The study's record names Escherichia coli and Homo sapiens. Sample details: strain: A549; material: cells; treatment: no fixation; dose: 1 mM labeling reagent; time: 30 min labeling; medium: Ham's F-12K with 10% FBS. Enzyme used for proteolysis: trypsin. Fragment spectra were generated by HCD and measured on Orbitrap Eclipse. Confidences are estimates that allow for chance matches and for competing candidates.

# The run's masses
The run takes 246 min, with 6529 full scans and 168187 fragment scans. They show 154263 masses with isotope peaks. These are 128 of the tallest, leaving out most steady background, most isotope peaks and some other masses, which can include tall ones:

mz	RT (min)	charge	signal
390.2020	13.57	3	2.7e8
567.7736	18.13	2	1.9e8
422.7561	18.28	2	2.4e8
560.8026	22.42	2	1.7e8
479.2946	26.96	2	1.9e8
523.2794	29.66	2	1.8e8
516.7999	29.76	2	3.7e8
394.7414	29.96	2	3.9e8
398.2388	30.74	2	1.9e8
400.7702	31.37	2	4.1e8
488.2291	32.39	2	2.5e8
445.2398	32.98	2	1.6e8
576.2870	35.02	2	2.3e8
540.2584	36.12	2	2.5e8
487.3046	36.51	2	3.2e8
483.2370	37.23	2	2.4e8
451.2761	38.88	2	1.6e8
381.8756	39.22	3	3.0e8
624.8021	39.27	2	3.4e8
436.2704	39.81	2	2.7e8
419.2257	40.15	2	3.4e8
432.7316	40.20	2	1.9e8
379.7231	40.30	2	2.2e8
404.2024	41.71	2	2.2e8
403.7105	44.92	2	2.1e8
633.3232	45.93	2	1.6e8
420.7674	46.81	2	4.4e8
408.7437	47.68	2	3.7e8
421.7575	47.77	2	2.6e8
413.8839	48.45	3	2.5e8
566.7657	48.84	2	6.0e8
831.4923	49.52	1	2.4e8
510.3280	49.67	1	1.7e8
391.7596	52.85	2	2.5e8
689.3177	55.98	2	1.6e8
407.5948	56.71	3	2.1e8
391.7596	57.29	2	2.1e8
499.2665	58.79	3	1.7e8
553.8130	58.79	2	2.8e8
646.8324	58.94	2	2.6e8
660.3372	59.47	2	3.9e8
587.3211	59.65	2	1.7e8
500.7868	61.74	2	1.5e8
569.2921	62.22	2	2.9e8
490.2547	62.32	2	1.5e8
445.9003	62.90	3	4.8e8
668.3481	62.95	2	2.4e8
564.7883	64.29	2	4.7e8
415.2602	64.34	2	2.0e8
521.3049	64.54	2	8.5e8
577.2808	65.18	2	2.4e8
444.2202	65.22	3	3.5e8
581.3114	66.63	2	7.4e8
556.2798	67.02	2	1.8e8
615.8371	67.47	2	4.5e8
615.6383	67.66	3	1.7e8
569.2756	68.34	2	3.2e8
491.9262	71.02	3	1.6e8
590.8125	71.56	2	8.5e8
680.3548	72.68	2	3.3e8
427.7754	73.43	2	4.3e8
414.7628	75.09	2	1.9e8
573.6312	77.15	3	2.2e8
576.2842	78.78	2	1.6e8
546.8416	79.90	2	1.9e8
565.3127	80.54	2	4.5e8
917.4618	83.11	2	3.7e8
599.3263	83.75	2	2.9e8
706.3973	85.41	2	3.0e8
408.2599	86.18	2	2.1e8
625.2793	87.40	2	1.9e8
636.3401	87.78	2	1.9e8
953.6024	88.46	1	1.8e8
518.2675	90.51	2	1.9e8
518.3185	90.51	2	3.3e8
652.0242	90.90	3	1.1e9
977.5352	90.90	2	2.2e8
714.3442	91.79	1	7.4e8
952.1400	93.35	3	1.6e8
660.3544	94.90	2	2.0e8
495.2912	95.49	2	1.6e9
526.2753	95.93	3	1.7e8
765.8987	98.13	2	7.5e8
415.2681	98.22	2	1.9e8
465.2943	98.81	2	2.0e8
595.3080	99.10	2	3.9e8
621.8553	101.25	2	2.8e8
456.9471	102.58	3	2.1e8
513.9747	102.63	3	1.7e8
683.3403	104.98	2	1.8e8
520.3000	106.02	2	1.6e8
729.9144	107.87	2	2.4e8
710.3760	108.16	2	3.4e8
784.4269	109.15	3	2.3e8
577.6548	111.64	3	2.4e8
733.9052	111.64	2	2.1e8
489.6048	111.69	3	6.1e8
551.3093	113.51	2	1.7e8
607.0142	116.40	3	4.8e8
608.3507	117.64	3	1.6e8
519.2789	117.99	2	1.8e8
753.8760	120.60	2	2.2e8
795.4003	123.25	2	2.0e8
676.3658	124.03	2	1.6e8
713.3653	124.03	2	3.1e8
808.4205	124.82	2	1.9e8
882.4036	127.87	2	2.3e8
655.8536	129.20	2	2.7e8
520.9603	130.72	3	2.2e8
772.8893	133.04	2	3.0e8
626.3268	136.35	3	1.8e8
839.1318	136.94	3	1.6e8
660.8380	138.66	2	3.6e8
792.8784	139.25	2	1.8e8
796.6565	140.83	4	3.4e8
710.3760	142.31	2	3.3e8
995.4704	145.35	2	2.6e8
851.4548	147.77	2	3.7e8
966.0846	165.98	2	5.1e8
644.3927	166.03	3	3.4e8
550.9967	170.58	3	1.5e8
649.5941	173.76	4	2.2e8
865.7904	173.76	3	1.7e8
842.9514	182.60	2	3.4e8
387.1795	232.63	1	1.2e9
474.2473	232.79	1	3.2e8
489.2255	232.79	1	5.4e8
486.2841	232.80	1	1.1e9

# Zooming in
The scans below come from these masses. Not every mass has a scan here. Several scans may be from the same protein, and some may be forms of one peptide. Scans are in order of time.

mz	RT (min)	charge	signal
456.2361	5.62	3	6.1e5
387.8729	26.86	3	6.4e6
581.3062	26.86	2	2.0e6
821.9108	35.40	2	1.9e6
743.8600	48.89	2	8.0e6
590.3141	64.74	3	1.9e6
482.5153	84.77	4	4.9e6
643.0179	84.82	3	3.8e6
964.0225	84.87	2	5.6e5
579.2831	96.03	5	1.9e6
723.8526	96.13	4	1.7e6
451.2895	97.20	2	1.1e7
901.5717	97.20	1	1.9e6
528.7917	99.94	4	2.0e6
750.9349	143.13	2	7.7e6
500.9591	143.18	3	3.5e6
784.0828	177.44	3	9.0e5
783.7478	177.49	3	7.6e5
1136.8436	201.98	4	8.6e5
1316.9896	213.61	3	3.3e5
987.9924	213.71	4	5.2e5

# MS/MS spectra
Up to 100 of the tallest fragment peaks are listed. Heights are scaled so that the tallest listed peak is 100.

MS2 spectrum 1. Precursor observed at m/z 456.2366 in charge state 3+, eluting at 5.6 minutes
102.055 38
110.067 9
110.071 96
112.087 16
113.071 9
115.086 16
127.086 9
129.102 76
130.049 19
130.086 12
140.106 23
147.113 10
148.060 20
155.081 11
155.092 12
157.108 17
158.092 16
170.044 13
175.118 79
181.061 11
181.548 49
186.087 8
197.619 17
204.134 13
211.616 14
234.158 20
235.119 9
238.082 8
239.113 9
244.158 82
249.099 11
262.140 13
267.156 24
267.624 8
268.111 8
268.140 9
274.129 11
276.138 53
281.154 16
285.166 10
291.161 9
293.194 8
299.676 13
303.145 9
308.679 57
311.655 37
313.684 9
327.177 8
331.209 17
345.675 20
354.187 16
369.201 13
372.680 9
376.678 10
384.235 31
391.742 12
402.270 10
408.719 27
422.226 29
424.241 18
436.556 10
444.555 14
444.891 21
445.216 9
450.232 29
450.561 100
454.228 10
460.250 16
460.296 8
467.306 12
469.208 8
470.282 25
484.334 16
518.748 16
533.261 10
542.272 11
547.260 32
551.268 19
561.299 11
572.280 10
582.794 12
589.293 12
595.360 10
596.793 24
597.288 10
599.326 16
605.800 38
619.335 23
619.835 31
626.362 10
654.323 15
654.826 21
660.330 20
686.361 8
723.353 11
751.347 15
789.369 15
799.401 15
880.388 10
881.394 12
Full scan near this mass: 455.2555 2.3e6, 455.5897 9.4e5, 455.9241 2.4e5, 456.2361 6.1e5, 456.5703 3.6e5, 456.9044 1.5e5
Fragment ions: 175.118 (y1) | 244.158 (y4++) | 308.679 (y5++) | 408.719 (y7++) | 605.800 (y10++) | 285.166 (b2) | 422.226 (b3) | 211.616 (b3++) | 551.268 (b4) | 276.138 (b4++) | 311.655 (b5++) | 751.347 (b6) | 880.388 (b7) | 469.208 (b8++) | 518.748 (b9++) | 596.793 (b10++) | 157.108 (y1-H2O) | 158.092 (y1-NH3) | 470.282 (y4-NH3) | 599.326 (y5-NH3) | 299.676 (y5-H2O++) | 799.401 (y7-NH3) | 597.288 (y10-NH3++) | 267.156 (b2-H2O) | 268.140 (b2-NH3) | 533.261 (b4-H2O) | 267.624 (b4-NH3++) | 303.145 (b5-NH3++) | 723.353 (a6) | 450.232 (precursor-H2O+++) | 450.561 (precursor-NH3+++) | 102.055 (E immonium) | 110.071 (H immonium) | 112.087 (R-NH3 immonium)
Top hit: RQHEAEEGVRR
Match confidence: 99%

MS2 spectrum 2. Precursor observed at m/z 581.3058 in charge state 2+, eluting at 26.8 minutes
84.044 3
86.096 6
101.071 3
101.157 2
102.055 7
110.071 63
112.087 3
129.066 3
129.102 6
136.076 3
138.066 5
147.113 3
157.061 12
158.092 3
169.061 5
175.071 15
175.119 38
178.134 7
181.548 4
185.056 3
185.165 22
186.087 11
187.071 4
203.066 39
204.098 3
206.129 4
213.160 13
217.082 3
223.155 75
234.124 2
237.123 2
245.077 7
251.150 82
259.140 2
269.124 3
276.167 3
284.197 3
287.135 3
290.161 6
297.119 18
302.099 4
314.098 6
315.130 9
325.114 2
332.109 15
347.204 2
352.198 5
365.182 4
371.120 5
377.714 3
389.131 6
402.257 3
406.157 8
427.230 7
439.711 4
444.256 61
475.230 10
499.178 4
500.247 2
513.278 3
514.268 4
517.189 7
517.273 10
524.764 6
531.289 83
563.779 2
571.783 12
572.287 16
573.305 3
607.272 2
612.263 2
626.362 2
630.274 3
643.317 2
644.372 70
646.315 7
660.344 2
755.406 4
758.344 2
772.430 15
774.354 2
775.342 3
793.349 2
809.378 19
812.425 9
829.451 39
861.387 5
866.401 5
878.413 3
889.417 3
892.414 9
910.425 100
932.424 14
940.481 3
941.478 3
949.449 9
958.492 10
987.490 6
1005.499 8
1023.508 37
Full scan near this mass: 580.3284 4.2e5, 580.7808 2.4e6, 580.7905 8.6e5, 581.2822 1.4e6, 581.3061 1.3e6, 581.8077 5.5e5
Fragment ions: 175.119 (y1) | 402.257 (y3) | 660.344 (y5) | 878.413 (y7) | 439.711 (y7++) | 949.449 (y8) | 475.230 (y8++) | 524.764 (y9++) | 213.160 (b2) | 284.197 (b3) | 987.490 (b9) | 158.092 (y1-NH3) | 514.268 (y4-NH3) | 643.317 (y5-NH3) | 774.354 (y6-NH3) | 861.387 (y7-NH3) | 932.424 (y8-NH3) | 185.165 (a2) | 84.044 (E-H2O immonium) | 86.096 (L/I immonium) | 102.055 (E immonium) | 112.087 (R-NH3 immonium)
Top hit: LVASMEEARR
Match confidence: 90%
Looks chimeric with: SDEGQLSPATR, charge 2, m/z 580.78; its peaks: 203.066 (b2) | 276.167 (y2) | 332.109 (b3) | 347.204 (y3) | 389.131 (b4) | 444.256 (y4) | 517.189 (b5) | 531.289 (y5) | 630.274 (b6) | 644.372 (y6) | 772.430 (y7) | 829.451 (y8) | 958.492 (y9)

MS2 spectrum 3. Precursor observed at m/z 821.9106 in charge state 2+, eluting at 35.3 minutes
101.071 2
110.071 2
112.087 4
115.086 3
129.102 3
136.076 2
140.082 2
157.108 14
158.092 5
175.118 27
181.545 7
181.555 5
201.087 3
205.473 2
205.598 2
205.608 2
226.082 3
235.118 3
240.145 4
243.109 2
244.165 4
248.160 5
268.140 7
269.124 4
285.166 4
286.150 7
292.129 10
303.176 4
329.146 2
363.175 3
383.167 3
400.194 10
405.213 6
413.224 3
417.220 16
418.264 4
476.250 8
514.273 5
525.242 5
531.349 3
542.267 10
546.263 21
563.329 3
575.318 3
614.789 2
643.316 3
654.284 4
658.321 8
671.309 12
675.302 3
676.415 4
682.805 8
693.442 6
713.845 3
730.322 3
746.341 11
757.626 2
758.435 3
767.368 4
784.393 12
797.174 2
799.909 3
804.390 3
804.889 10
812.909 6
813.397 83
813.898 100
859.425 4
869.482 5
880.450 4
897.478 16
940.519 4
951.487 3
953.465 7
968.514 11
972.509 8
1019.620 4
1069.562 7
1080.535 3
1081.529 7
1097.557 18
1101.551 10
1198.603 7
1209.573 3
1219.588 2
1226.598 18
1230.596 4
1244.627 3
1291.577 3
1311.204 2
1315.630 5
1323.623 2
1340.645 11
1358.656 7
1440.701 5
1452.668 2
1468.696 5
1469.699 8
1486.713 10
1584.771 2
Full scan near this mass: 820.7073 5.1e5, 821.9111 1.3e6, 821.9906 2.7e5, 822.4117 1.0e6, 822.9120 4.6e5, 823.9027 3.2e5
Fragment ions: 175.118 (y1) | 303.176 (y2) | 417.220 (y3) | 546.263 (y4) | 675.302 (y5) | 746.341 (y6) | 859.425 (y7) | 972.509 (y8) | 1101.551 (y9) | 1230.596 (y10) | 1358.656 (y11) | 1486.713 (y12) | 285.166 (b2) | 413.224 (b3) | 542.267 (b4) | 671.309 (b5) | 784.393 (b6) | 897.478 (b7) | 968.514 (b8) | 1097.557 (b9) | 1226.598 (b10) | 1340.645 (b11) | 1468.696 (b12) | 157.108 (y1-H2O) | 158.092 (y1-NH3) | 286.150 (y2-NH3) | 400.194 (y3-NH3) | 268.140 (b2-NH3) | 525.242 (b4-NH3) | 654.284 (b5-NH3) | 767.368 (b6-NH3) | 880.450 (b7-NH3) | 951.487 (b8-NH3) | 476.250 (b8-NH3++) | 1080.535 (b9-NH3) | 1209.573 (b10-NH3) | 1323.623 (b11-NH3) | 514.273 (a4) | 643.316 (a5) | 869.482 (a7) | 940.519 (a8) | 1069.562 (a9) | 1198.603 (a10) | 1440.701 (a12) | 812.909 (precursor-H2O++) | 813.397 (precursor-NH3++) | 201.087 (internal AE) | 243.109 (internal NQ) | 101.071 (Q immonium) | 112.087 (R-NH3 immonium) | 813.898 (precursor-NH3++ isotope) | 1469.699 (b12 isotope)
Top hit: RQQEELLAEENQR
Match confidence: 99%

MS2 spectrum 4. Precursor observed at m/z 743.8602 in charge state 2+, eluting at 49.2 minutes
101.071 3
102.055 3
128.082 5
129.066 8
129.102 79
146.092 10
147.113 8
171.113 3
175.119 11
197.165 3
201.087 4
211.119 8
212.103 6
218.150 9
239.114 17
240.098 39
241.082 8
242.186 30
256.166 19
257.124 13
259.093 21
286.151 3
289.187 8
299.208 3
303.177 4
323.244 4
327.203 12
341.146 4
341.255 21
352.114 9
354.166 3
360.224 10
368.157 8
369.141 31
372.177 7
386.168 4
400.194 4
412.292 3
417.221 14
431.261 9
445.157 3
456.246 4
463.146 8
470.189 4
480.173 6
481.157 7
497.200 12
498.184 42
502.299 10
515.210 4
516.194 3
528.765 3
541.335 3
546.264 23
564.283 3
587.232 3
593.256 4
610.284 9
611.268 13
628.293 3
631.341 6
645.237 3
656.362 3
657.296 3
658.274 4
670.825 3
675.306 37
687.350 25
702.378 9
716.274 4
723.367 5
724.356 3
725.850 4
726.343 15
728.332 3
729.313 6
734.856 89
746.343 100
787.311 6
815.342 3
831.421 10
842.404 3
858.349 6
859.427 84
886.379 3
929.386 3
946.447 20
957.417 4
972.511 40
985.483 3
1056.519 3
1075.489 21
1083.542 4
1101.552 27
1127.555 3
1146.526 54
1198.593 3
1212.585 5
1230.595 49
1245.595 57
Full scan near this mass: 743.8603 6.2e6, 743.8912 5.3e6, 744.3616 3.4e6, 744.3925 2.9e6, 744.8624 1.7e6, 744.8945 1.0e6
Compared with scan 3, the neutral mass is about 156.10 Da lighter. Recurring here: that scan's y3, y4, y5, y6, y7, y8, y9 and y10. Moved by the same mass: scan 3's b3 to 257.124 (b2 here), b4 to 386.168 (b3 here), b5 to 515.210 (b4 here), b6 to 628.293 (b5 here).
Fragment ions: 175.119 (y1) | 303.177 (y2) | 417.221 (y3) | 546.264 (y4) | 675.306 (y5) | 746.343 (y6) | 859.427 (y7) | 972.511 (y8) | 1101.552 (y9) | 1230.595 (y10) | 257.124 (b2) | 386.168 (b3) | 515.210 (b4) | 628.293 (b5) | 286.151 (y2-NH3) | 400.194 (y3-NH3) | 657.296 (y5-H2O) | 658.274 (y5-NH3) | 728.332 (y6-H2O) | 729.313 (y6-NH3) | 842.404 (y7-NH3) | 1083.542 (y9-H2O) | 1212.585 (y10-H2O) | 670.825 (y11-H2O++) | 239.114 (b2-H2O) | 240.098 (b2-NH3) | 368.157 (b3-H2O) | 369.141 (b3-NH3) | 497.200 (b4-H2O) | 498.184 (b4-NH3) | 610.284 (b5-H2O) | 611.268 (b5-NH3) | 723.367 (b6-H2O) | 724.356 (b6-NH3) | 101.071 (a1) | 734.856 (precursor-H2O++) | 201.087 (internal AE) | 241.082 (internal EE-H2O) | 259.093 (internal EE) | 354.166 (internal EEL-H2O) | 372.177 (internal EEL) | 102.055 (E immonium)
Top hit: QQEELLAEENQR
Match confidence: 99%
Looks chimeric with: IKVAEDEAEAAAAAK, charge 2, m/z 743.89; its peaks: 147.113 (y1) | 218.150 (y2) | 242.186 (b2) | 289.187 (y3) | 341.255 (b3) | 360.224 (y4) | 412.292 (b4) | 431.261 (y5) | 502.299 (y6) | 541.335 (b5) | 631.341 (y7) | 656.362 (b6) | 702.378 (y8) | 831.421 (y9) | 946.447 (y10) | 985.483 (b9) | 1056.519 (b10) | 1075.489 (y11) | 1127.555 (b11) | 1146.526 (y12) | 1198.593 (b12) | 1245.595 (y13)

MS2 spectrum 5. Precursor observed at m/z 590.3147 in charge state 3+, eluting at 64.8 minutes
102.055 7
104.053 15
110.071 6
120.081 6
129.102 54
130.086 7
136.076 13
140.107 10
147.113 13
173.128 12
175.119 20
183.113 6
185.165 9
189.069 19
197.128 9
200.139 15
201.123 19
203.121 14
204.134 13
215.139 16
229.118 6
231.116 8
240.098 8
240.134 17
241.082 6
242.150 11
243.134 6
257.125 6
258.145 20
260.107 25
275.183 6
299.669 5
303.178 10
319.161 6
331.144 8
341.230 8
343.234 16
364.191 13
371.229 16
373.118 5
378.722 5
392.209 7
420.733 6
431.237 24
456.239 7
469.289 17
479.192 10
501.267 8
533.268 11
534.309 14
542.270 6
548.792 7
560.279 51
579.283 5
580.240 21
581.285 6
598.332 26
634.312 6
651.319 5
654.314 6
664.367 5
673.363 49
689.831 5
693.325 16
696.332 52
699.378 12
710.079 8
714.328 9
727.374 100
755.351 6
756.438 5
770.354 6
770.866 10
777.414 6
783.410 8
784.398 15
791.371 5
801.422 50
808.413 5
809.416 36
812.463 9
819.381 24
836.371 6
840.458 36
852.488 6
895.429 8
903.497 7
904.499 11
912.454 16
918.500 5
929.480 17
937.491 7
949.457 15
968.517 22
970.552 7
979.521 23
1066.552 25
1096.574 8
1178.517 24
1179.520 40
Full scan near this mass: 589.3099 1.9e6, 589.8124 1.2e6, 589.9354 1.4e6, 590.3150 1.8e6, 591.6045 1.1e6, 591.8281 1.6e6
Fragment ions: 175.119 (y1) | 303.178 (y2) | 431.237 (y3) | 560.279 (y4) | 673.363 (y5) | 801.422 (y6) | 929.480 (y7) | 341.230 (b2) | 469.289 (b3) | 598.332 (b4) | 299.669 (b4++) | 727.374 (b5) | 364.191 (b5++) | 840.458 (b6) | 420.733 (b6++) | 968.517 (b7) | 1096.574 (b8) | 548.792 (b8++) | 542.270 (y4-H2O) | 783.410 (y6-H2O) | 784.398 (y6-NH3) | 392.209 (y6-H2O++) | 912.454 (y7-NH3) | 456.239 (y7-H2O++) | 699.378 (a5) | 812.463 (a6) | 102.055 (E immonium)
Top hit: RK[+56.0262]QEELQQLEQQR
Match confidence: 90%

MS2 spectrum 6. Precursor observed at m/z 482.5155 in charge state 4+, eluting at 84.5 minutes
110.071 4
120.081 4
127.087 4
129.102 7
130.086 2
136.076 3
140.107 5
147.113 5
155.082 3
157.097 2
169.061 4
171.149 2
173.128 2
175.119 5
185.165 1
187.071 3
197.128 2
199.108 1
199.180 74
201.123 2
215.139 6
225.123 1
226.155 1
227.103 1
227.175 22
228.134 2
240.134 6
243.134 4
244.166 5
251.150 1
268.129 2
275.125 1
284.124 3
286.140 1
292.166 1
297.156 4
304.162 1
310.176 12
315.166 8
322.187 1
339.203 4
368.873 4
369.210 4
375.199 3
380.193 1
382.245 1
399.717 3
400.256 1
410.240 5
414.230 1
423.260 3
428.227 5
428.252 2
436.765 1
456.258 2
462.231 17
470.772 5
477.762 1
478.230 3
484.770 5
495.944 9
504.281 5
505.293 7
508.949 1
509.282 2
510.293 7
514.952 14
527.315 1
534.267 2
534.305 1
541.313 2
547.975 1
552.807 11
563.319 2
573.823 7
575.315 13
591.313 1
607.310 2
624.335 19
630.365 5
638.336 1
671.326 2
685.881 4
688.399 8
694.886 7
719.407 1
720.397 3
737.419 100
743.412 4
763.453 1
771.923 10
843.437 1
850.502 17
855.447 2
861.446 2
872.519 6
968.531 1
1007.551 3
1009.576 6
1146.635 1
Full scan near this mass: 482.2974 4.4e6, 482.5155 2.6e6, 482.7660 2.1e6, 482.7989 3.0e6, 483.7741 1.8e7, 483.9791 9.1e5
Fragment ions: 175.119 (y1) | 304.162 (y2) | 375.199 (y3) | 462.231 (y4) | 575.315 (y5) | 688.399 (y6) | 872.519 (y7) | 436.765 (y7++) | 1009.576 (y8) | 505.293 (y8++) | 1146.635 (y9) | 573.823 (y9++) | 630.365 (y10++) | 694.886 (y11++) | 743.412 (y12++) | 495.944 (y12+++) | 771.923 (y13++) | 514.952 (y13+++) | 547.975 (y14+++) | 187.071 (b2) | 286.140 (b3) | 428.252 (y7-NH3++) | 685.881 (y11-H2O++) | 169.061 (b2-H2O) | 268.129 (b3-H2O) | 284.124 (internal GPE) | 380.193 (internal ELH) | 110.071 (H immonium)
Top hit: EGVVGPELHHK[+56.0262]LLSAER
Match confidence: 90%

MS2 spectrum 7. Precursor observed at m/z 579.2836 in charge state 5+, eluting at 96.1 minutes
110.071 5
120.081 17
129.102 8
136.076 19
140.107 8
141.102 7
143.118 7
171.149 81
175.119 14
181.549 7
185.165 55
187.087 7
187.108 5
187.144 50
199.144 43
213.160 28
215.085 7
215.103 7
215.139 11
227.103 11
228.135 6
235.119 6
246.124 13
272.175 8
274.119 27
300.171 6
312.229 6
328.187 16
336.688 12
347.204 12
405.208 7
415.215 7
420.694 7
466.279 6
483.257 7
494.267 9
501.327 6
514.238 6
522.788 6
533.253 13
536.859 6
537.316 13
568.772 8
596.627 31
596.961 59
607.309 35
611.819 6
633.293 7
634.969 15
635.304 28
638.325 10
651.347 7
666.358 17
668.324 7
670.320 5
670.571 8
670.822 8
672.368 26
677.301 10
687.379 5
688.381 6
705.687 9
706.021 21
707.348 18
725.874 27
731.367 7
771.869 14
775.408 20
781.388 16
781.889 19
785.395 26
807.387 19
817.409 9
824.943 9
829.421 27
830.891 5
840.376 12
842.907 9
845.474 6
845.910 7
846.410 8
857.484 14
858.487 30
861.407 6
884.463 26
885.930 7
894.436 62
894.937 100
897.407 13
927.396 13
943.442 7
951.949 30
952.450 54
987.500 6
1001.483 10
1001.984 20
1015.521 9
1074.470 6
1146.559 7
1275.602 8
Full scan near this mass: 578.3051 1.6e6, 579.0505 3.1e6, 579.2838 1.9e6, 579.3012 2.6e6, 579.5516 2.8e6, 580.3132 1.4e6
Fragment ions: 175.119 (y1) | 501.327 (y4) | 607.309 (y10++) | 405.208 (y10+++) | 707.348 (y12++) | 771.869 (y13++) | 807.387 (y14++) | 842.907 (y15++) | 215.139 (b2) | 187.144 (a2) | 110.071 (H immonium) | 120.081 (F immonium)
Top hit: TLPN[+0.9840]GRDALDGPAAEAEPEHSFDGLRR
Match confidence: 90%

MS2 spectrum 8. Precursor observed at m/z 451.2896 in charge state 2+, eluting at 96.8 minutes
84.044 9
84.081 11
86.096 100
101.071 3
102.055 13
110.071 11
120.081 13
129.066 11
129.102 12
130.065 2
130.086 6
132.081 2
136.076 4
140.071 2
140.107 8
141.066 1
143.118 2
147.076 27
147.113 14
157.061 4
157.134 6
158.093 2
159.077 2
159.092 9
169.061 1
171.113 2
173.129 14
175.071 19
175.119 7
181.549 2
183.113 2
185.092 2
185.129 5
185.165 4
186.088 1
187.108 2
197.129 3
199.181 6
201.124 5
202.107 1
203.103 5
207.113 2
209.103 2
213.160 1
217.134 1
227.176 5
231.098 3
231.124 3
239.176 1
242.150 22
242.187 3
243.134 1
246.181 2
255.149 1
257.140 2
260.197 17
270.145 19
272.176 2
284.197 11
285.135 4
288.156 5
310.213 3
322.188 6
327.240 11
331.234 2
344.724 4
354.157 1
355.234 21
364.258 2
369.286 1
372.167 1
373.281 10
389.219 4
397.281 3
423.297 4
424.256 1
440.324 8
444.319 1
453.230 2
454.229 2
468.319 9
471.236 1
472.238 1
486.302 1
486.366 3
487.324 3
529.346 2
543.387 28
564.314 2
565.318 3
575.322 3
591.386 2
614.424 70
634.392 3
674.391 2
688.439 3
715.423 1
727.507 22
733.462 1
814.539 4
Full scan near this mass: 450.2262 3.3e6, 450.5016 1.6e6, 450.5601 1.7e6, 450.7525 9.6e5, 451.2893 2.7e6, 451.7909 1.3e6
Fragment ions: 147.113 (y1) | 260.197 (y2) | 373.281 (y3) | 486.366 (y4) | 543.387 (y5) | 614.424 (y6) | 727.507 (y7) | 364.258 (y7++) | 814.539 (y8) | 175.071 (b2) | 288.156 (b3) | 129.102 (y1-H2O) | 130.086 (y1-NH3) | 242.187 (y2-H2O) | 157.061 (b2-H2O) | 270.145 (b3-H2O) | 147.076 (a2) | 101.071 (internal AG-CO) | 129.066 (internal AG) | 143.118 (internal GL-CO) | 157.134 (internal IA-CO) | 171.113 (internal GL) | 173.129 (internal SI-CO) | 183.113 (internal SI-H2O) | 185.129 (internal IA) | 199.181 (internal LL-CO) | 201.124 (internal SI) | 227.176 (internal LL) | 242.150 (internal IAG) | 284.197 (internal GLL) | 355.234 (internal IAGL) | 397.281 (internal GLLL) | 84.081 (K-NH3 immonium) | 86.096 (L/I immonium)
Top hit: SSIAGLLLK
Match confidence: 99%

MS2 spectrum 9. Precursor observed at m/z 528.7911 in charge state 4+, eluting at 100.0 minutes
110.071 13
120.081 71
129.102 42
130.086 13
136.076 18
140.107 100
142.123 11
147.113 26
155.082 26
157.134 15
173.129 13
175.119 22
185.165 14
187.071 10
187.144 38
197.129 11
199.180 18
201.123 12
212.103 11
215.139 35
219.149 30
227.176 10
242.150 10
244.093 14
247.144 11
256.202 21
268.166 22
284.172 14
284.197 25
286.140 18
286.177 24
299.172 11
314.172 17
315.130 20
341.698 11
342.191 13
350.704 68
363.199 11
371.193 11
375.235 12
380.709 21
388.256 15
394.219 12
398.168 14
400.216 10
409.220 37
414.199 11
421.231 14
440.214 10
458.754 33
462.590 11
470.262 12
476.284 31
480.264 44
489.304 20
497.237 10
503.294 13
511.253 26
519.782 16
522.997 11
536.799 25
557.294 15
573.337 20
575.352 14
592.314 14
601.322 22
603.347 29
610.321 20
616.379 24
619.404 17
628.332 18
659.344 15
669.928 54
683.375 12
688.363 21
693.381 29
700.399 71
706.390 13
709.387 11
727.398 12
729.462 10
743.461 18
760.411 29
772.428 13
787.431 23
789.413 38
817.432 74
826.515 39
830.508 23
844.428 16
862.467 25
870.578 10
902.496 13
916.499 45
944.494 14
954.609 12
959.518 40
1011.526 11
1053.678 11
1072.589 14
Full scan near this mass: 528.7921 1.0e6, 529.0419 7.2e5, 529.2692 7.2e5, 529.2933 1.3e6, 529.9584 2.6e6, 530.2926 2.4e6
Fragment ions: 147.113 (y1) | 284.172 (y2) | 421.231 (y3) | 760.411 (y6) | 380.709 (y6++) | 817.432 (y7) | 409.220 (y7++) | 916.499 (y8) | 458.754 (y8++) | 1072.589 (y10) | 536.799 (y10++) | 601.322 (y11++) | 693.381 (y12++) | 462.590 (y12+++) | 215.139 (b2) | 557.294 (b5) | 628.332 (b6) | 727.398 (b7) | 129.102 (y1-H2O) | 130.086 (y1-NH3) | 400.216 (y7-H2O++) | 592.314 (y11-H2O++) | 197.129 (b2-H2O) | 709.387 (b7-H2O) | 187.144 (a2) | 286.140 (internal EGV) | 315.130 (internal NEA) | 371.193 (internal K[+56.0262]EG) | 414.199 (internal VNEA) | 470.262 (internal VK[+56.0262]EG) | 110.071 (H immonium)
Top hit: LTVNEAVK[+56.0262]EGVVGPELHHK
Match confidence: 90%

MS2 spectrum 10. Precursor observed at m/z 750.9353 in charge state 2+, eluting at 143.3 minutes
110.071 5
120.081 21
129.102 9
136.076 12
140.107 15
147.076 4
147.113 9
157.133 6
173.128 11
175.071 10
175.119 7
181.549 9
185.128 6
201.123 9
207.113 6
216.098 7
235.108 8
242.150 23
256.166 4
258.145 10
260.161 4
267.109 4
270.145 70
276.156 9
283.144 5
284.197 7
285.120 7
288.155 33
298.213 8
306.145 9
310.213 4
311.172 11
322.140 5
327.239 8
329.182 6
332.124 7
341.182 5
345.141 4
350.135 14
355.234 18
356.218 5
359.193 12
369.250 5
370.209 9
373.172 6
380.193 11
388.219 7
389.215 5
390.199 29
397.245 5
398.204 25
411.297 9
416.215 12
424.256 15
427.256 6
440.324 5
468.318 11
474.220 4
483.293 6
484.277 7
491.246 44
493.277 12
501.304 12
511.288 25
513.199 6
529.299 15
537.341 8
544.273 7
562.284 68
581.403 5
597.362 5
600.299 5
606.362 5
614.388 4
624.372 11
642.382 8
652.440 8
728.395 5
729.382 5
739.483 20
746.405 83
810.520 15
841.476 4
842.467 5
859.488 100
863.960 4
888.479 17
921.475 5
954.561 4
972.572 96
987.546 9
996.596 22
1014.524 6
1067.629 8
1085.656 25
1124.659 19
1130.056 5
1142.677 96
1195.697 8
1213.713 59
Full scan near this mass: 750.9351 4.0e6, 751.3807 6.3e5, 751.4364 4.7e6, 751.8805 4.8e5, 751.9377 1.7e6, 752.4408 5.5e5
Relative to scan 8, the neutral mass is about 599.29 Da heavier. Shared peaks include scan 8's b2, b3 and y1. Moved by the same mass: scan 8's y2 to 859.488 (y7 here), y3 to 972.572 (y8 here), y4 to 1085.656 (y9 here), y5 to 1142.677 (y10 here), y6 to 1213.713 (y11 here).
Fragment ions: 147.113 (y1) | 276.156 (y2) | 390.199 (y3) | 491.246 (y4) | 562.284 (y5) | 746.405 (y6) | 859.488 (y7) | 972.572 (y8) | 1085.656 (y9) | 1142.677 (y10) | 1213.713 (y11) | 175.071 (b2) | 288.155 (b3) | 359.193 (b4) | 416.215 (b5) | 529.299 (b6) | 642.382 (b7) | 129.102 (y1-H2O) | 258.145 (y2-H2O) | 373.172 (y3-NH3) | 474.220 (y4-NH3) | 544.273 (y5-H2O) | 728.395 (y6-H2O) | 729.382 (y6-NH3) | 841.476 (y7-H2O) | 842.467 (y7-NH3) | 954.561 (y8-H2O) | 1124.659 (y10-H2O) | 1195.697 (y11-H2O) | 270.145 (b3-H2O) | 341.182 (b4-H2O) | 398.204 (b5-H2O) | 511.288 (b6-H2O) | 624.372 (b7-H2O) | 147.076 (a2) | 260.161 (a3) | 388.219 (a5) | 501.304 (a6) | 614.388 (a7) | 157.133 (internal IA-CO) | 173.128 (internal SI-CO) | 185.128 (internal IA) | 201.123 (internal SI) | 216.098 (internal TN) | 242.150 (internal IAG) | 256.166 (internal K[+56.0262]A) | 284.197 (internal GLL) | 298.213 (internal LK[+56.0262]) | 329.182 (internal SIAG) | 345.141 (internal TNE) | 355.234 (internal IAGL) | 369.250 (internal LK[+56.0262]A) | 411.297 (internal LLK[+56.0262])
Top hit: SSIAGLLLK[+56.0262]ATNEK
Match confidence: 90%

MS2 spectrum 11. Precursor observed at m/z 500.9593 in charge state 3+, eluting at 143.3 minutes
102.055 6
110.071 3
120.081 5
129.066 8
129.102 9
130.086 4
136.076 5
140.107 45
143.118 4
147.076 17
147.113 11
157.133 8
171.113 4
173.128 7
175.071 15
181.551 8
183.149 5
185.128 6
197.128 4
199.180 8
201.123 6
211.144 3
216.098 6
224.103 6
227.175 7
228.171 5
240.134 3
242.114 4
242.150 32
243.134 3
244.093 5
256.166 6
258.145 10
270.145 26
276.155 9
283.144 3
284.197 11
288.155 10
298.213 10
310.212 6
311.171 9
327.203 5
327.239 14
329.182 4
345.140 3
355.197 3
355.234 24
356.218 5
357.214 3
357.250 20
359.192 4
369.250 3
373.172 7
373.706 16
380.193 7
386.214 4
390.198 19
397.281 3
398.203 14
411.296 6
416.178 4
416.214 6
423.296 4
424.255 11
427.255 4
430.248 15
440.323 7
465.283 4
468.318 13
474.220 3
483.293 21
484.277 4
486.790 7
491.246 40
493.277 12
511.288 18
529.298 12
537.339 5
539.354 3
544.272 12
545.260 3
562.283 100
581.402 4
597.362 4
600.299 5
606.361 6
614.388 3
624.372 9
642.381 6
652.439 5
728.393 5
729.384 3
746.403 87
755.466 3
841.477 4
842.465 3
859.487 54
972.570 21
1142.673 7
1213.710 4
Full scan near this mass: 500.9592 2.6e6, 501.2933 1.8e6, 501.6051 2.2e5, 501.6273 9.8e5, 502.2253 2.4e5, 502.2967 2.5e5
The same neutral mass as scan 10, at another charge and at about the same time. Recurring here: that scan's y3, y4, y5, y6, y7, y8, y10 and y11.
Fragment ions: 147.113 (y1) | 276.155 (y2) | 390.198 (y3) | 491.246 (y4) | 562.283 (y5) | 746.403 (y6) | 373.706 (y6++) | 859.487 (y7) | 430.248 (y7++) | 972.570 (y8) | 486.790 (y8++) | 1142.673 (y10) | 1213.710 (y11) | 175.071 (b2) | 288.155 (b3) | 359.192 (b4) | 416.214 (b5) | 529.298 (b6) | 642.381 (b7) | 755.466 (b8) | 129.102 (y1-H2O) | 130.086 (y1-NH3) | 258.145 (y2-H2O) | 373.172 (y3-NH3) | 474.220 (y4-NH3) | 544.272 (y5-H2O) | 545.260 (y5-NH3) | 728.393 (y6-H2O) | 729.384 (y6-NH3) | 841.477 (y7-H2O) | 842.465 (y7-NH3) | 270.145 (b3-H2O) | 398.203 (b5-H2O) | 511.288 (b6-H2O) | 624.372 (b7-H2O) | 147.076 (a2) | 614.388 (a7) | 129.066 (internal AG) | 143.118 (internal GL-CO) | 157.133 (internal IA-CO) | 171.113 (internal GL) | 173.128 (internal SI-CO) | 185.128 (internal IA) | 199.180 (internal LL-CO) | 201.123 (internal SI) | 216.098 (internal TN) | 227.175 (internal LL) | 228.171 (internal K[+56.0262]A-CO) | 242.150 (internal IAG) | 244.093 (internal NE) | 256.166 (internal K[+56.0262]A) | 284.197 (internal GLL) | 298.213 (internal LK[+56.0262]) | 329.182 (internal SIAG) | 345.140 (internal TNE) | 355.234 (internal IAGL) | 357.214 (internal K[+56.0262]AT) | 369.250 (internal LK[+56.0262]A) | 397.281 (internal GLLL) | 411.296 (internal LLK[+56.0262]) | 416.178 (internal ATNE) | 102.055 (E immonium)
Top hit: SSIAGLLLK[+56.0262]ATNEK
Match confidence: 90%

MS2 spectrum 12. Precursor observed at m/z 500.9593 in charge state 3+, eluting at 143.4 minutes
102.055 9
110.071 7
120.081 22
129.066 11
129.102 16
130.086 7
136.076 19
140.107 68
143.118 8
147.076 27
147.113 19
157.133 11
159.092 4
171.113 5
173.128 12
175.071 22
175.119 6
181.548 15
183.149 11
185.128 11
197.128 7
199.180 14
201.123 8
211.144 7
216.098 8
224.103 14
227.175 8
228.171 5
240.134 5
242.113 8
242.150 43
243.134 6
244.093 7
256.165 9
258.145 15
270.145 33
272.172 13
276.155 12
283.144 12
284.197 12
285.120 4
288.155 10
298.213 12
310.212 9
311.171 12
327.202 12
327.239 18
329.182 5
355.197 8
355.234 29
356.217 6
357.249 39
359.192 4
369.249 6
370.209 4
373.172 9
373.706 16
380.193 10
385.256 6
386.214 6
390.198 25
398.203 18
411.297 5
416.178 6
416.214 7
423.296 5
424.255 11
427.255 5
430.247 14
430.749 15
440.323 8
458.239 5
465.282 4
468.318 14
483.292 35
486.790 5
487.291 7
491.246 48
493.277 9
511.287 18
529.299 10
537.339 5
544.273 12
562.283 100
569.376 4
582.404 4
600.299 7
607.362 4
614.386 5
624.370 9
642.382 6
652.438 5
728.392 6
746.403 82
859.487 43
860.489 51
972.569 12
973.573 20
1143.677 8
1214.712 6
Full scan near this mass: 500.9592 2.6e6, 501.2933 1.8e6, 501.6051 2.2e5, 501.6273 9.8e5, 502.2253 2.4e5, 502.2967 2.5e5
Same precursor as scan 11 and at about the same time. Shared peaks include that scan's y4, y5, y6, y6++, y7, y7++, y8 and y8++.
Fragment ions: 147.113 (y1) | 276.155 (y2) | 390.198 (y3) | 491.246 (y4) | 562.283 (y5) | 746.403 (y6) | 373.706 (y6++) | 859.487 (y7) | 430.247 (y7++) | 972.569 (y8) | 486.790 (y8++) | 607.362 (y11++) | 175.071 (b2) | 288.155 (b3) | 359.192 (b4) | 416.214 (b5) | 529.299 (b6) | 642.382 (b7) | 129.102 (y1-H2O) | 130.086 (y1-NH3) | 258.145 (y2-H2O) | 373.172 (y3-NH3) | 544.273 (y5-H2O) | 728.392 (y6-H2O) | 270.145 (b3-H2O) | 398.203 (b5-H2O) | 511.287 (b6-H2O) | 624.370 (b7-H2O) | 147.076 (a2) | 614.386 (a7) | 129.066 (internal AG) | 143.118 (internal GL-CO) | 157.133 (internal IA-CO) | 171.113 (internal GL) | 173.128 (internal SI-CO) | 185.128 (internal IA) | 199.180 (internal LL-CO) | 201.123 (internal SI) | 216.098 (internal TN) | 227.175 (internal LL) | 228.171 (internal K[+56.0262]A-CO) | 242.150 (internal IAG) | 244.093 (internal NE) | 256.165 (internal K[+56.0262]A) | 284.197 (internal GLL) | 298.213 (internal LK[+56.0262]) | 329.182 (internal SIAG) | 355.234 (internal IAGL) | 369.249 (internal LK[+56.0262]A) | 411.297 (internal LLK[+56.0262]) | 416.178 (internal ATNE) | 102.055 (E immonium) | 430.749 (y7++ isotope)
Top hit: SSIAGLLLK[+56.0262]ATNEK
Match confidence: 90%

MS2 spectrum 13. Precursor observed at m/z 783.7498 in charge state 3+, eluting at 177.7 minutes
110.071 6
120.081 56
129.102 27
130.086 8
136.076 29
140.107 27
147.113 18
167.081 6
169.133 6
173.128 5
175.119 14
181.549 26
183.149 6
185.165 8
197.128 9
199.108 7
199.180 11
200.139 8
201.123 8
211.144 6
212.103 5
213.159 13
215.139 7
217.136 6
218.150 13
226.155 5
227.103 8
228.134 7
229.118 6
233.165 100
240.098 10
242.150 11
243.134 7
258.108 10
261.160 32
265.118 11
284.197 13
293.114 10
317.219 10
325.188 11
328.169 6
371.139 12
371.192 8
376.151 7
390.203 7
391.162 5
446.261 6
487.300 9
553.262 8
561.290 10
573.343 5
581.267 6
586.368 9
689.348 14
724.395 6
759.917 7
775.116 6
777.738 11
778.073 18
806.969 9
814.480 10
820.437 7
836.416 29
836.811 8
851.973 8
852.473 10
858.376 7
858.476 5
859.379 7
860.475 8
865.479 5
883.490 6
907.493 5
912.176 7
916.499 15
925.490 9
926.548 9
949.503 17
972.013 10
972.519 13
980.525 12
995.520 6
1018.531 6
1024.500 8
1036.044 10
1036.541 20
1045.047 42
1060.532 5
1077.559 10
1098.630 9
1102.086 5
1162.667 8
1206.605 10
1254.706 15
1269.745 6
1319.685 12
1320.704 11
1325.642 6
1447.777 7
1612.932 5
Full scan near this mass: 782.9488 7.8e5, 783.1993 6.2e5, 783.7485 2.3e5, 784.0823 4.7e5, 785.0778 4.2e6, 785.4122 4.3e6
Fragment ions: 147.113 (y1) | 218.150 (y2) | 317.219 (y3) | 446.261 (y4) | 561.290 (y5) | 689.348 (y6) | 836.416 (y7) | 949.503 (y8) | 1077.559 (y9) | 1206.605 (y10) | 1319.685 (y11) | 1447.777 (y12) | 724.395 (y12++) | 759.917 (y13++) | 851.973 (y14++) | 916.499 (y15++) | 980.525 (y16++) | 1045.047 (y17++) | 261.160 (b2) | 390.203 (b3) | 129.102 (y1-H2O) | 130.086 (y1-NH3) | 200.139 (y2-H2O) | 201.123 (y2-NH3) | 1060.532 (y9-NH3) | 907.493 (y15-H2O++) | 972.013 (y16-NH3++) | 1036.044 (y17-H2O++) | 1036.541 (y17-NH3++) | 233.165 (a2) | 778.073 (precursor-NH3+++) | 215.139 (internal IE-CO) | 229.118 (internal EV) | 240.098 (internal EQ-H2O) | 242.150 (internal QL) | 243.134 (internal IE) | 258.108 (internal EQ) | 371.192 (internal IEQ) | 391.162 (internal FQD) | 120.081 (F immonium) | 852.473 (y14++ isotope) | 972.519 (y16-NH3++ isotope)
Top hit: FIEQEK[+56.0262]AKLEQLFQDEVAK
Match confidence: 90%

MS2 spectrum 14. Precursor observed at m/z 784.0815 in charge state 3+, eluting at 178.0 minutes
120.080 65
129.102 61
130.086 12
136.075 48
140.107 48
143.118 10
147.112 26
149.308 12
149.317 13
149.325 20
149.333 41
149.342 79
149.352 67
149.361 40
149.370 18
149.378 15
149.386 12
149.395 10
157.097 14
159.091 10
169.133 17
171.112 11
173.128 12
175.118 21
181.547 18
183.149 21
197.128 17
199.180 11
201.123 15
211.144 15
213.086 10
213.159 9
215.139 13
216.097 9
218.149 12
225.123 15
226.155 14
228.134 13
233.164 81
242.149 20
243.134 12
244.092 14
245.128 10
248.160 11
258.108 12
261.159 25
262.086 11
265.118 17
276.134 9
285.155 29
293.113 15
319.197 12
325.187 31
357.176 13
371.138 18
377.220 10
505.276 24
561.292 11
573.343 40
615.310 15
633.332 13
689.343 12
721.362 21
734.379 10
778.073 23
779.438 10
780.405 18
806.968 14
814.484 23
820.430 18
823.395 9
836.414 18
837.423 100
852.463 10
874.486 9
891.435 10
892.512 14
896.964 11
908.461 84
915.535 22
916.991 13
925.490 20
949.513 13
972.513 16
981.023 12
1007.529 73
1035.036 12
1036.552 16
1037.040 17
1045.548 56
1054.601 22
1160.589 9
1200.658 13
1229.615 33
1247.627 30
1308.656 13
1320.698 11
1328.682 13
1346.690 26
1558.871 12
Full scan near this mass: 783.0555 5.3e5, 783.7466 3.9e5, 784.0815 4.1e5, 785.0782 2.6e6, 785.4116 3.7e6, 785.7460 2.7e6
Fragment ions: 147.112 (y1) | 218.149 (y2) | 561.292 (y5) | 689.343 (y6) | 836.414 (y7) | 949.513 (y8) | 852.463 (y14++) | 916.991 (y15++) | 981.023 (y16++) | 1045.548 (y17++) | 261.159 (b2) | 129.102 (y1-H2O) | 130.086 (y1-NH3) | 201.123 (y2-NH3) | 908.461 (y15-NH3++) | 972.513 (y16-NH3++) | 1036.552 (y17-H2O++) | 1037.040 (y17-NH3++) | 233.164 (a2) | 778.073 (precursor-H2O+++) | 120.080 (F immonium)
Top hit: FIEQEK[+57.0215]AKLEQLFQDEVAK
Match confidence: 35%
Also possible: FIEQEKAK[+57.0215]LEQLFQDEVAK - 35%; FIEQEKAKLE[+57.0215]QLFQDEVAK - 5%; something unlisted - 25%
The peaks do not settle the modification site.

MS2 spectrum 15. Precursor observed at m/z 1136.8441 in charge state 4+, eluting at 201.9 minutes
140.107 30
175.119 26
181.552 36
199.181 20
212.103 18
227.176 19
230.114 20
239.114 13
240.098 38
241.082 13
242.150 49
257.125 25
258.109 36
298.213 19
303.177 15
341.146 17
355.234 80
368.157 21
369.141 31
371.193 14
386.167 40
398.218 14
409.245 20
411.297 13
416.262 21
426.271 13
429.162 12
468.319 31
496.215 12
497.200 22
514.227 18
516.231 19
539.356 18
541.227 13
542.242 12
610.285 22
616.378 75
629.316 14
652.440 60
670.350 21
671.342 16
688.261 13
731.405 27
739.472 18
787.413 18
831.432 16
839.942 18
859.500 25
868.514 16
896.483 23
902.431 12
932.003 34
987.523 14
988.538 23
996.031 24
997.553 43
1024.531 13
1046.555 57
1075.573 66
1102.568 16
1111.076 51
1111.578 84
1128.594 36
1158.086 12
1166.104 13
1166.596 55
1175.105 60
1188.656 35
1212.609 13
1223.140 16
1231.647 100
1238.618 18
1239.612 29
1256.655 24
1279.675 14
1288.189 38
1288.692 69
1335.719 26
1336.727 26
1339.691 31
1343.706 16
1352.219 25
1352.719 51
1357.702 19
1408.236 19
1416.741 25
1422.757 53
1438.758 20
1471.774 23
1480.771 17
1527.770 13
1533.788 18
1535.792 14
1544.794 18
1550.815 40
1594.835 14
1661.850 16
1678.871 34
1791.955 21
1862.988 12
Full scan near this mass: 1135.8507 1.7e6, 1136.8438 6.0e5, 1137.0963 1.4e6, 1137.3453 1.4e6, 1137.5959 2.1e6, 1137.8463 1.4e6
Fragment ions: 175.119 (y1) | 303.177 (y2) | 416.262 (y3) | 616.378 (y5) | 731.405 (y6) | 859.500 (y7) | 988.538 (y8) | 1075.573 (y9) | 1188.656 (y10) | 1335.719 (y11) | 1422.757 (y12) | 1550.815 (y13) | 1678.871 (y14) | 839.942 (y14++) | 1791.955 (y15) | 896.483 (y15++) | 1862.988 (y16) | 932.003 (y16++) | 996.031 (y17++) | 1046.555 (y18++) | 1111.076 (y19++) | 1175.105 (y20++) | 1231.647 (y21++) | 1288.189 (y22++) | 1352.219 (y23++) | 1416.741 (y24++) | 1480.771 (y25++) | 987.523 (y25+++) | 1544.794 (y26++) | 227.176 (b2) | 355.234 (b3) | 468.319 (b4) | 652.440 (b5) | 739.472 (b6) | 868.514 (b7) | 997.553 (b8) | 1128.594 (b9) | 1256.655 (b10) | 1357.702 (b11) | 1533.788 (y13-NH3) | 1661.850 (y14-NH3) | 831.432 (y14-NH3++) | 1102.568 (y19-NH3++) | 1166.104 (y20-H2O++) | 1166.596 (y20-NH3++) | 1223.140 (y21-NH3++) | 1279.675 (y22-NH3++) | 1343.706 (y23-NH3++) | 1408.236 (y24-NH3++) | 1471.774 (y25-H2O++) | 1535.792 (y26-H2O++) | 1111.578 (b9-NH3) | 1339.691 (b11-H2O) | 670.350 (b11-H2O++) | 1438.758 (b12-H2O) | 199.181 (a2) | 212.103 (internal QT-H2O) | 230.114 (internal QT) | 240.098 (internal QE-H2O) | 242.150 (internal LQ) | 257.125 (internal QQ) | 258.109 (internal QE) | 298.213 (internal LK[+56.0262]) | 368.157 (internal QQE-H2O) | 371.193 (internal EQL) | 386.167 (internal QQE) | 426.271 (internal QLK[+56.0262]) | 514.227 (internal QQEQ) | 539.356 (internal LQLK[+56.0262]) | 1288.692 (y22++ isotope) | 1336.727 (y11 isotope) | 1352.719 (y23++ isotope)
Top hit: LLQLK[+56.0262]SEEMQTVQQEQLLQETQALQQSFLSEKDSLLQR
Match confidence: 90%

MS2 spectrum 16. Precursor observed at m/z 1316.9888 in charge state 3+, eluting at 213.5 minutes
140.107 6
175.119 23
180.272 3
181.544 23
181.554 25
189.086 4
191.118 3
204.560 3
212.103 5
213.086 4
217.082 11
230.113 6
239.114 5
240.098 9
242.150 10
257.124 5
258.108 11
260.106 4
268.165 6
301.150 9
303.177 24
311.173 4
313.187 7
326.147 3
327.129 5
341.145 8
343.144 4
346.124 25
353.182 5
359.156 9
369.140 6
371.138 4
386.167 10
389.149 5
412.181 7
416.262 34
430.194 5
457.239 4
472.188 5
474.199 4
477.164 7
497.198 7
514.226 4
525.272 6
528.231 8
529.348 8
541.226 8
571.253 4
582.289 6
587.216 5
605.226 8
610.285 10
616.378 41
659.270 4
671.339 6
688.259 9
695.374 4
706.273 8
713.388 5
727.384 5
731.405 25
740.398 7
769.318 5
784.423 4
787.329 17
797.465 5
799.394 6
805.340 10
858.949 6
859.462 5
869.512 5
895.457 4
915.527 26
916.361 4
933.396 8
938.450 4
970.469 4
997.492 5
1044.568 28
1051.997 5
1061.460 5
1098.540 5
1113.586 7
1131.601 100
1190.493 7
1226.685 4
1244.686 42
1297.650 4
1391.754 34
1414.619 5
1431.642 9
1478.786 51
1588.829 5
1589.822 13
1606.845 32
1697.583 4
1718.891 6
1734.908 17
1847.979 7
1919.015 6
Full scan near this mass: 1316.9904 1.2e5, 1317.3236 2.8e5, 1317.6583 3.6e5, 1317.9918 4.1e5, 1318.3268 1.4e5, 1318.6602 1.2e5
Against scan 15, the neutral mass is about 595.40 Da lighter. Shared peaks include that scan's y1, y2, y3, y5 and y6.
Fragment ions: 175.119 (y1) | 303.177 (y2) | 416.262 (y3) | 529.348 (y4) | 616.378 (y5) | 731.405 (y6) | 915.527 (y7) | 1044.568 (y8) | 1131.601 (y9) | 1244.686 (y10) | 1391.754 (y11) | 1478.786 (y12) | 1606.845 (y13) | 1734.908 (y14) | 1847.979 (y15) | 1919.015 (y16) | 217.082 (b2) | 346.124 (b3) | 477.164 (b4) | 605.226 (b5) | 706.273 (b6) | 805.340 (b7) | 933.396 (b8) | 1061.460 (b9) | 1190.493 (b10) | 1431.642 (b12) | 713.388 (y6-H2O) | 1113.586 (y9-H2O) | 1226.685 (y10-H2O) | 1588.829 (y13-H2O) | 1589.822 (y13-NH3) | 858.949 (y14-H2O++) | 587.216 (b5-H2O) | 688.259 (b6-H2O) | 787.329 (b7-H2O) | 1414.619 (b12-NH3) | 189.086 (a2) | 212.103 (internal QT-H2O) | 230.113 (internal QT) | 240.098 (internal QE-H2O) | 242.150 (internal QL) | 257.124 (internal QQ) | 258.108 (internal QE) | 260.106 (internal MQ) | 301.150 (internal TQA) | 313.187 (internal QAL) | 341.145 (internal QET-H2O) | 359.156 (internal QET) | 371.138 (internal EMQ-H2O) | 386.167 (internal QQE) | 389.149 (internal EMQ) | 430.194 (internal ETQA) | 457.239 (internal QTVQ) | 514.226 (internal QQEQ)
Top hit: SEEMQTVQQEQLLQETQALQQSFLSEK[+56.0262]DSLLQR
Match confidence: 90%

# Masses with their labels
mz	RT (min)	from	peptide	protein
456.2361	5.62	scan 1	RQHEAEEGVRR	PLEC
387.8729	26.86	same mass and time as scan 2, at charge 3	LVASMEEARR	PLEC
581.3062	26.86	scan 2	LVASMEEARR	PLEC
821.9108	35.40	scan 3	RQQEELLAEENQR	PLEC
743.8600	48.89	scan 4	QQEELLAEENQR	PLEC
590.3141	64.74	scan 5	RK[+56.0262]QEELQQLEQQR	PLEC
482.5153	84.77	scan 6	EGVVGPELHHK[+56.0262]LLSAER	PLEC
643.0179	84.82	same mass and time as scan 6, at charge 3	EGVVGPELHHK[+56.0262]LLSAER	PLEC
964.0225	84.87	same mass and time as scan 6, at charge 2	EGVVGPELHHK[+56.0262]LLSAER	PLEC
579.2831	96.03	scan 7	TLPN[+0.9840]GRDALDGPAAEAEPEHSFDGLRR	PLEC
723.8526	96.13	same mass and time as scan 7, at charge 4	TLPN[+0.9840]GRDALDGPAAEAEPEHSFDGLRR	PLEC
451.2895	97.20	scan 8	SSIAGLLLK	PLEC
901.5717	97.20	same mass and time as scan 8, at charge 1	SSIAGLLLK	PLEC
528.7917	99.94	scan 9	LTVNEAVK[+56.0262]EGVVGPELHHK	PLEC
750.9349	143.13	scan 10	SSIAGLLLK[+56.0262]ATNEK	PLEC
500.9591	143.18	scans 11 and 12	SSIAGLLLK[+56.0262]ATNEK	PLEC
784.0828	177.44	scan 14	FIEQEK[+57.0215]AKLEQLFQDEVAK (only a guess)	PLEC, if the peptide is right
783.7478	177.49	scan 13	FIEQEK[+56.0262]AKLEQLFQDEVAK	PLEC
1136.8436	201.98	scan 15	LLQLK[+56.0262]SEEMQTVQQEQLLQETQALQQSFLSEKDSLLQR	PLEC
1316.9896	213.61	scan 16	SEEMQTVQQEQLLQETQALQQSFLSEK[+56.0262]DSLLQR	PLEC
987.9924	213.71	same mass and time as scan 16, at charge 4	SEEMQTVQQEQLLQETQALQQSFLSEK[+56.0262]DSLLQR	PLEC

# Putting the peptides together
- Scans 1, 2, 3, 4, 5, 6, 7, 8, 9, 10, 11, 12, 13, 15 and 16: 13 peptides of Plectin (PLEC, Q15149). These scans cover residues 2605-2642, 2645-2663, 2685-2730, 2762-2788, 2833-2846 and 2885-2909 of its 4684 residues. Scan 14 may belong here too.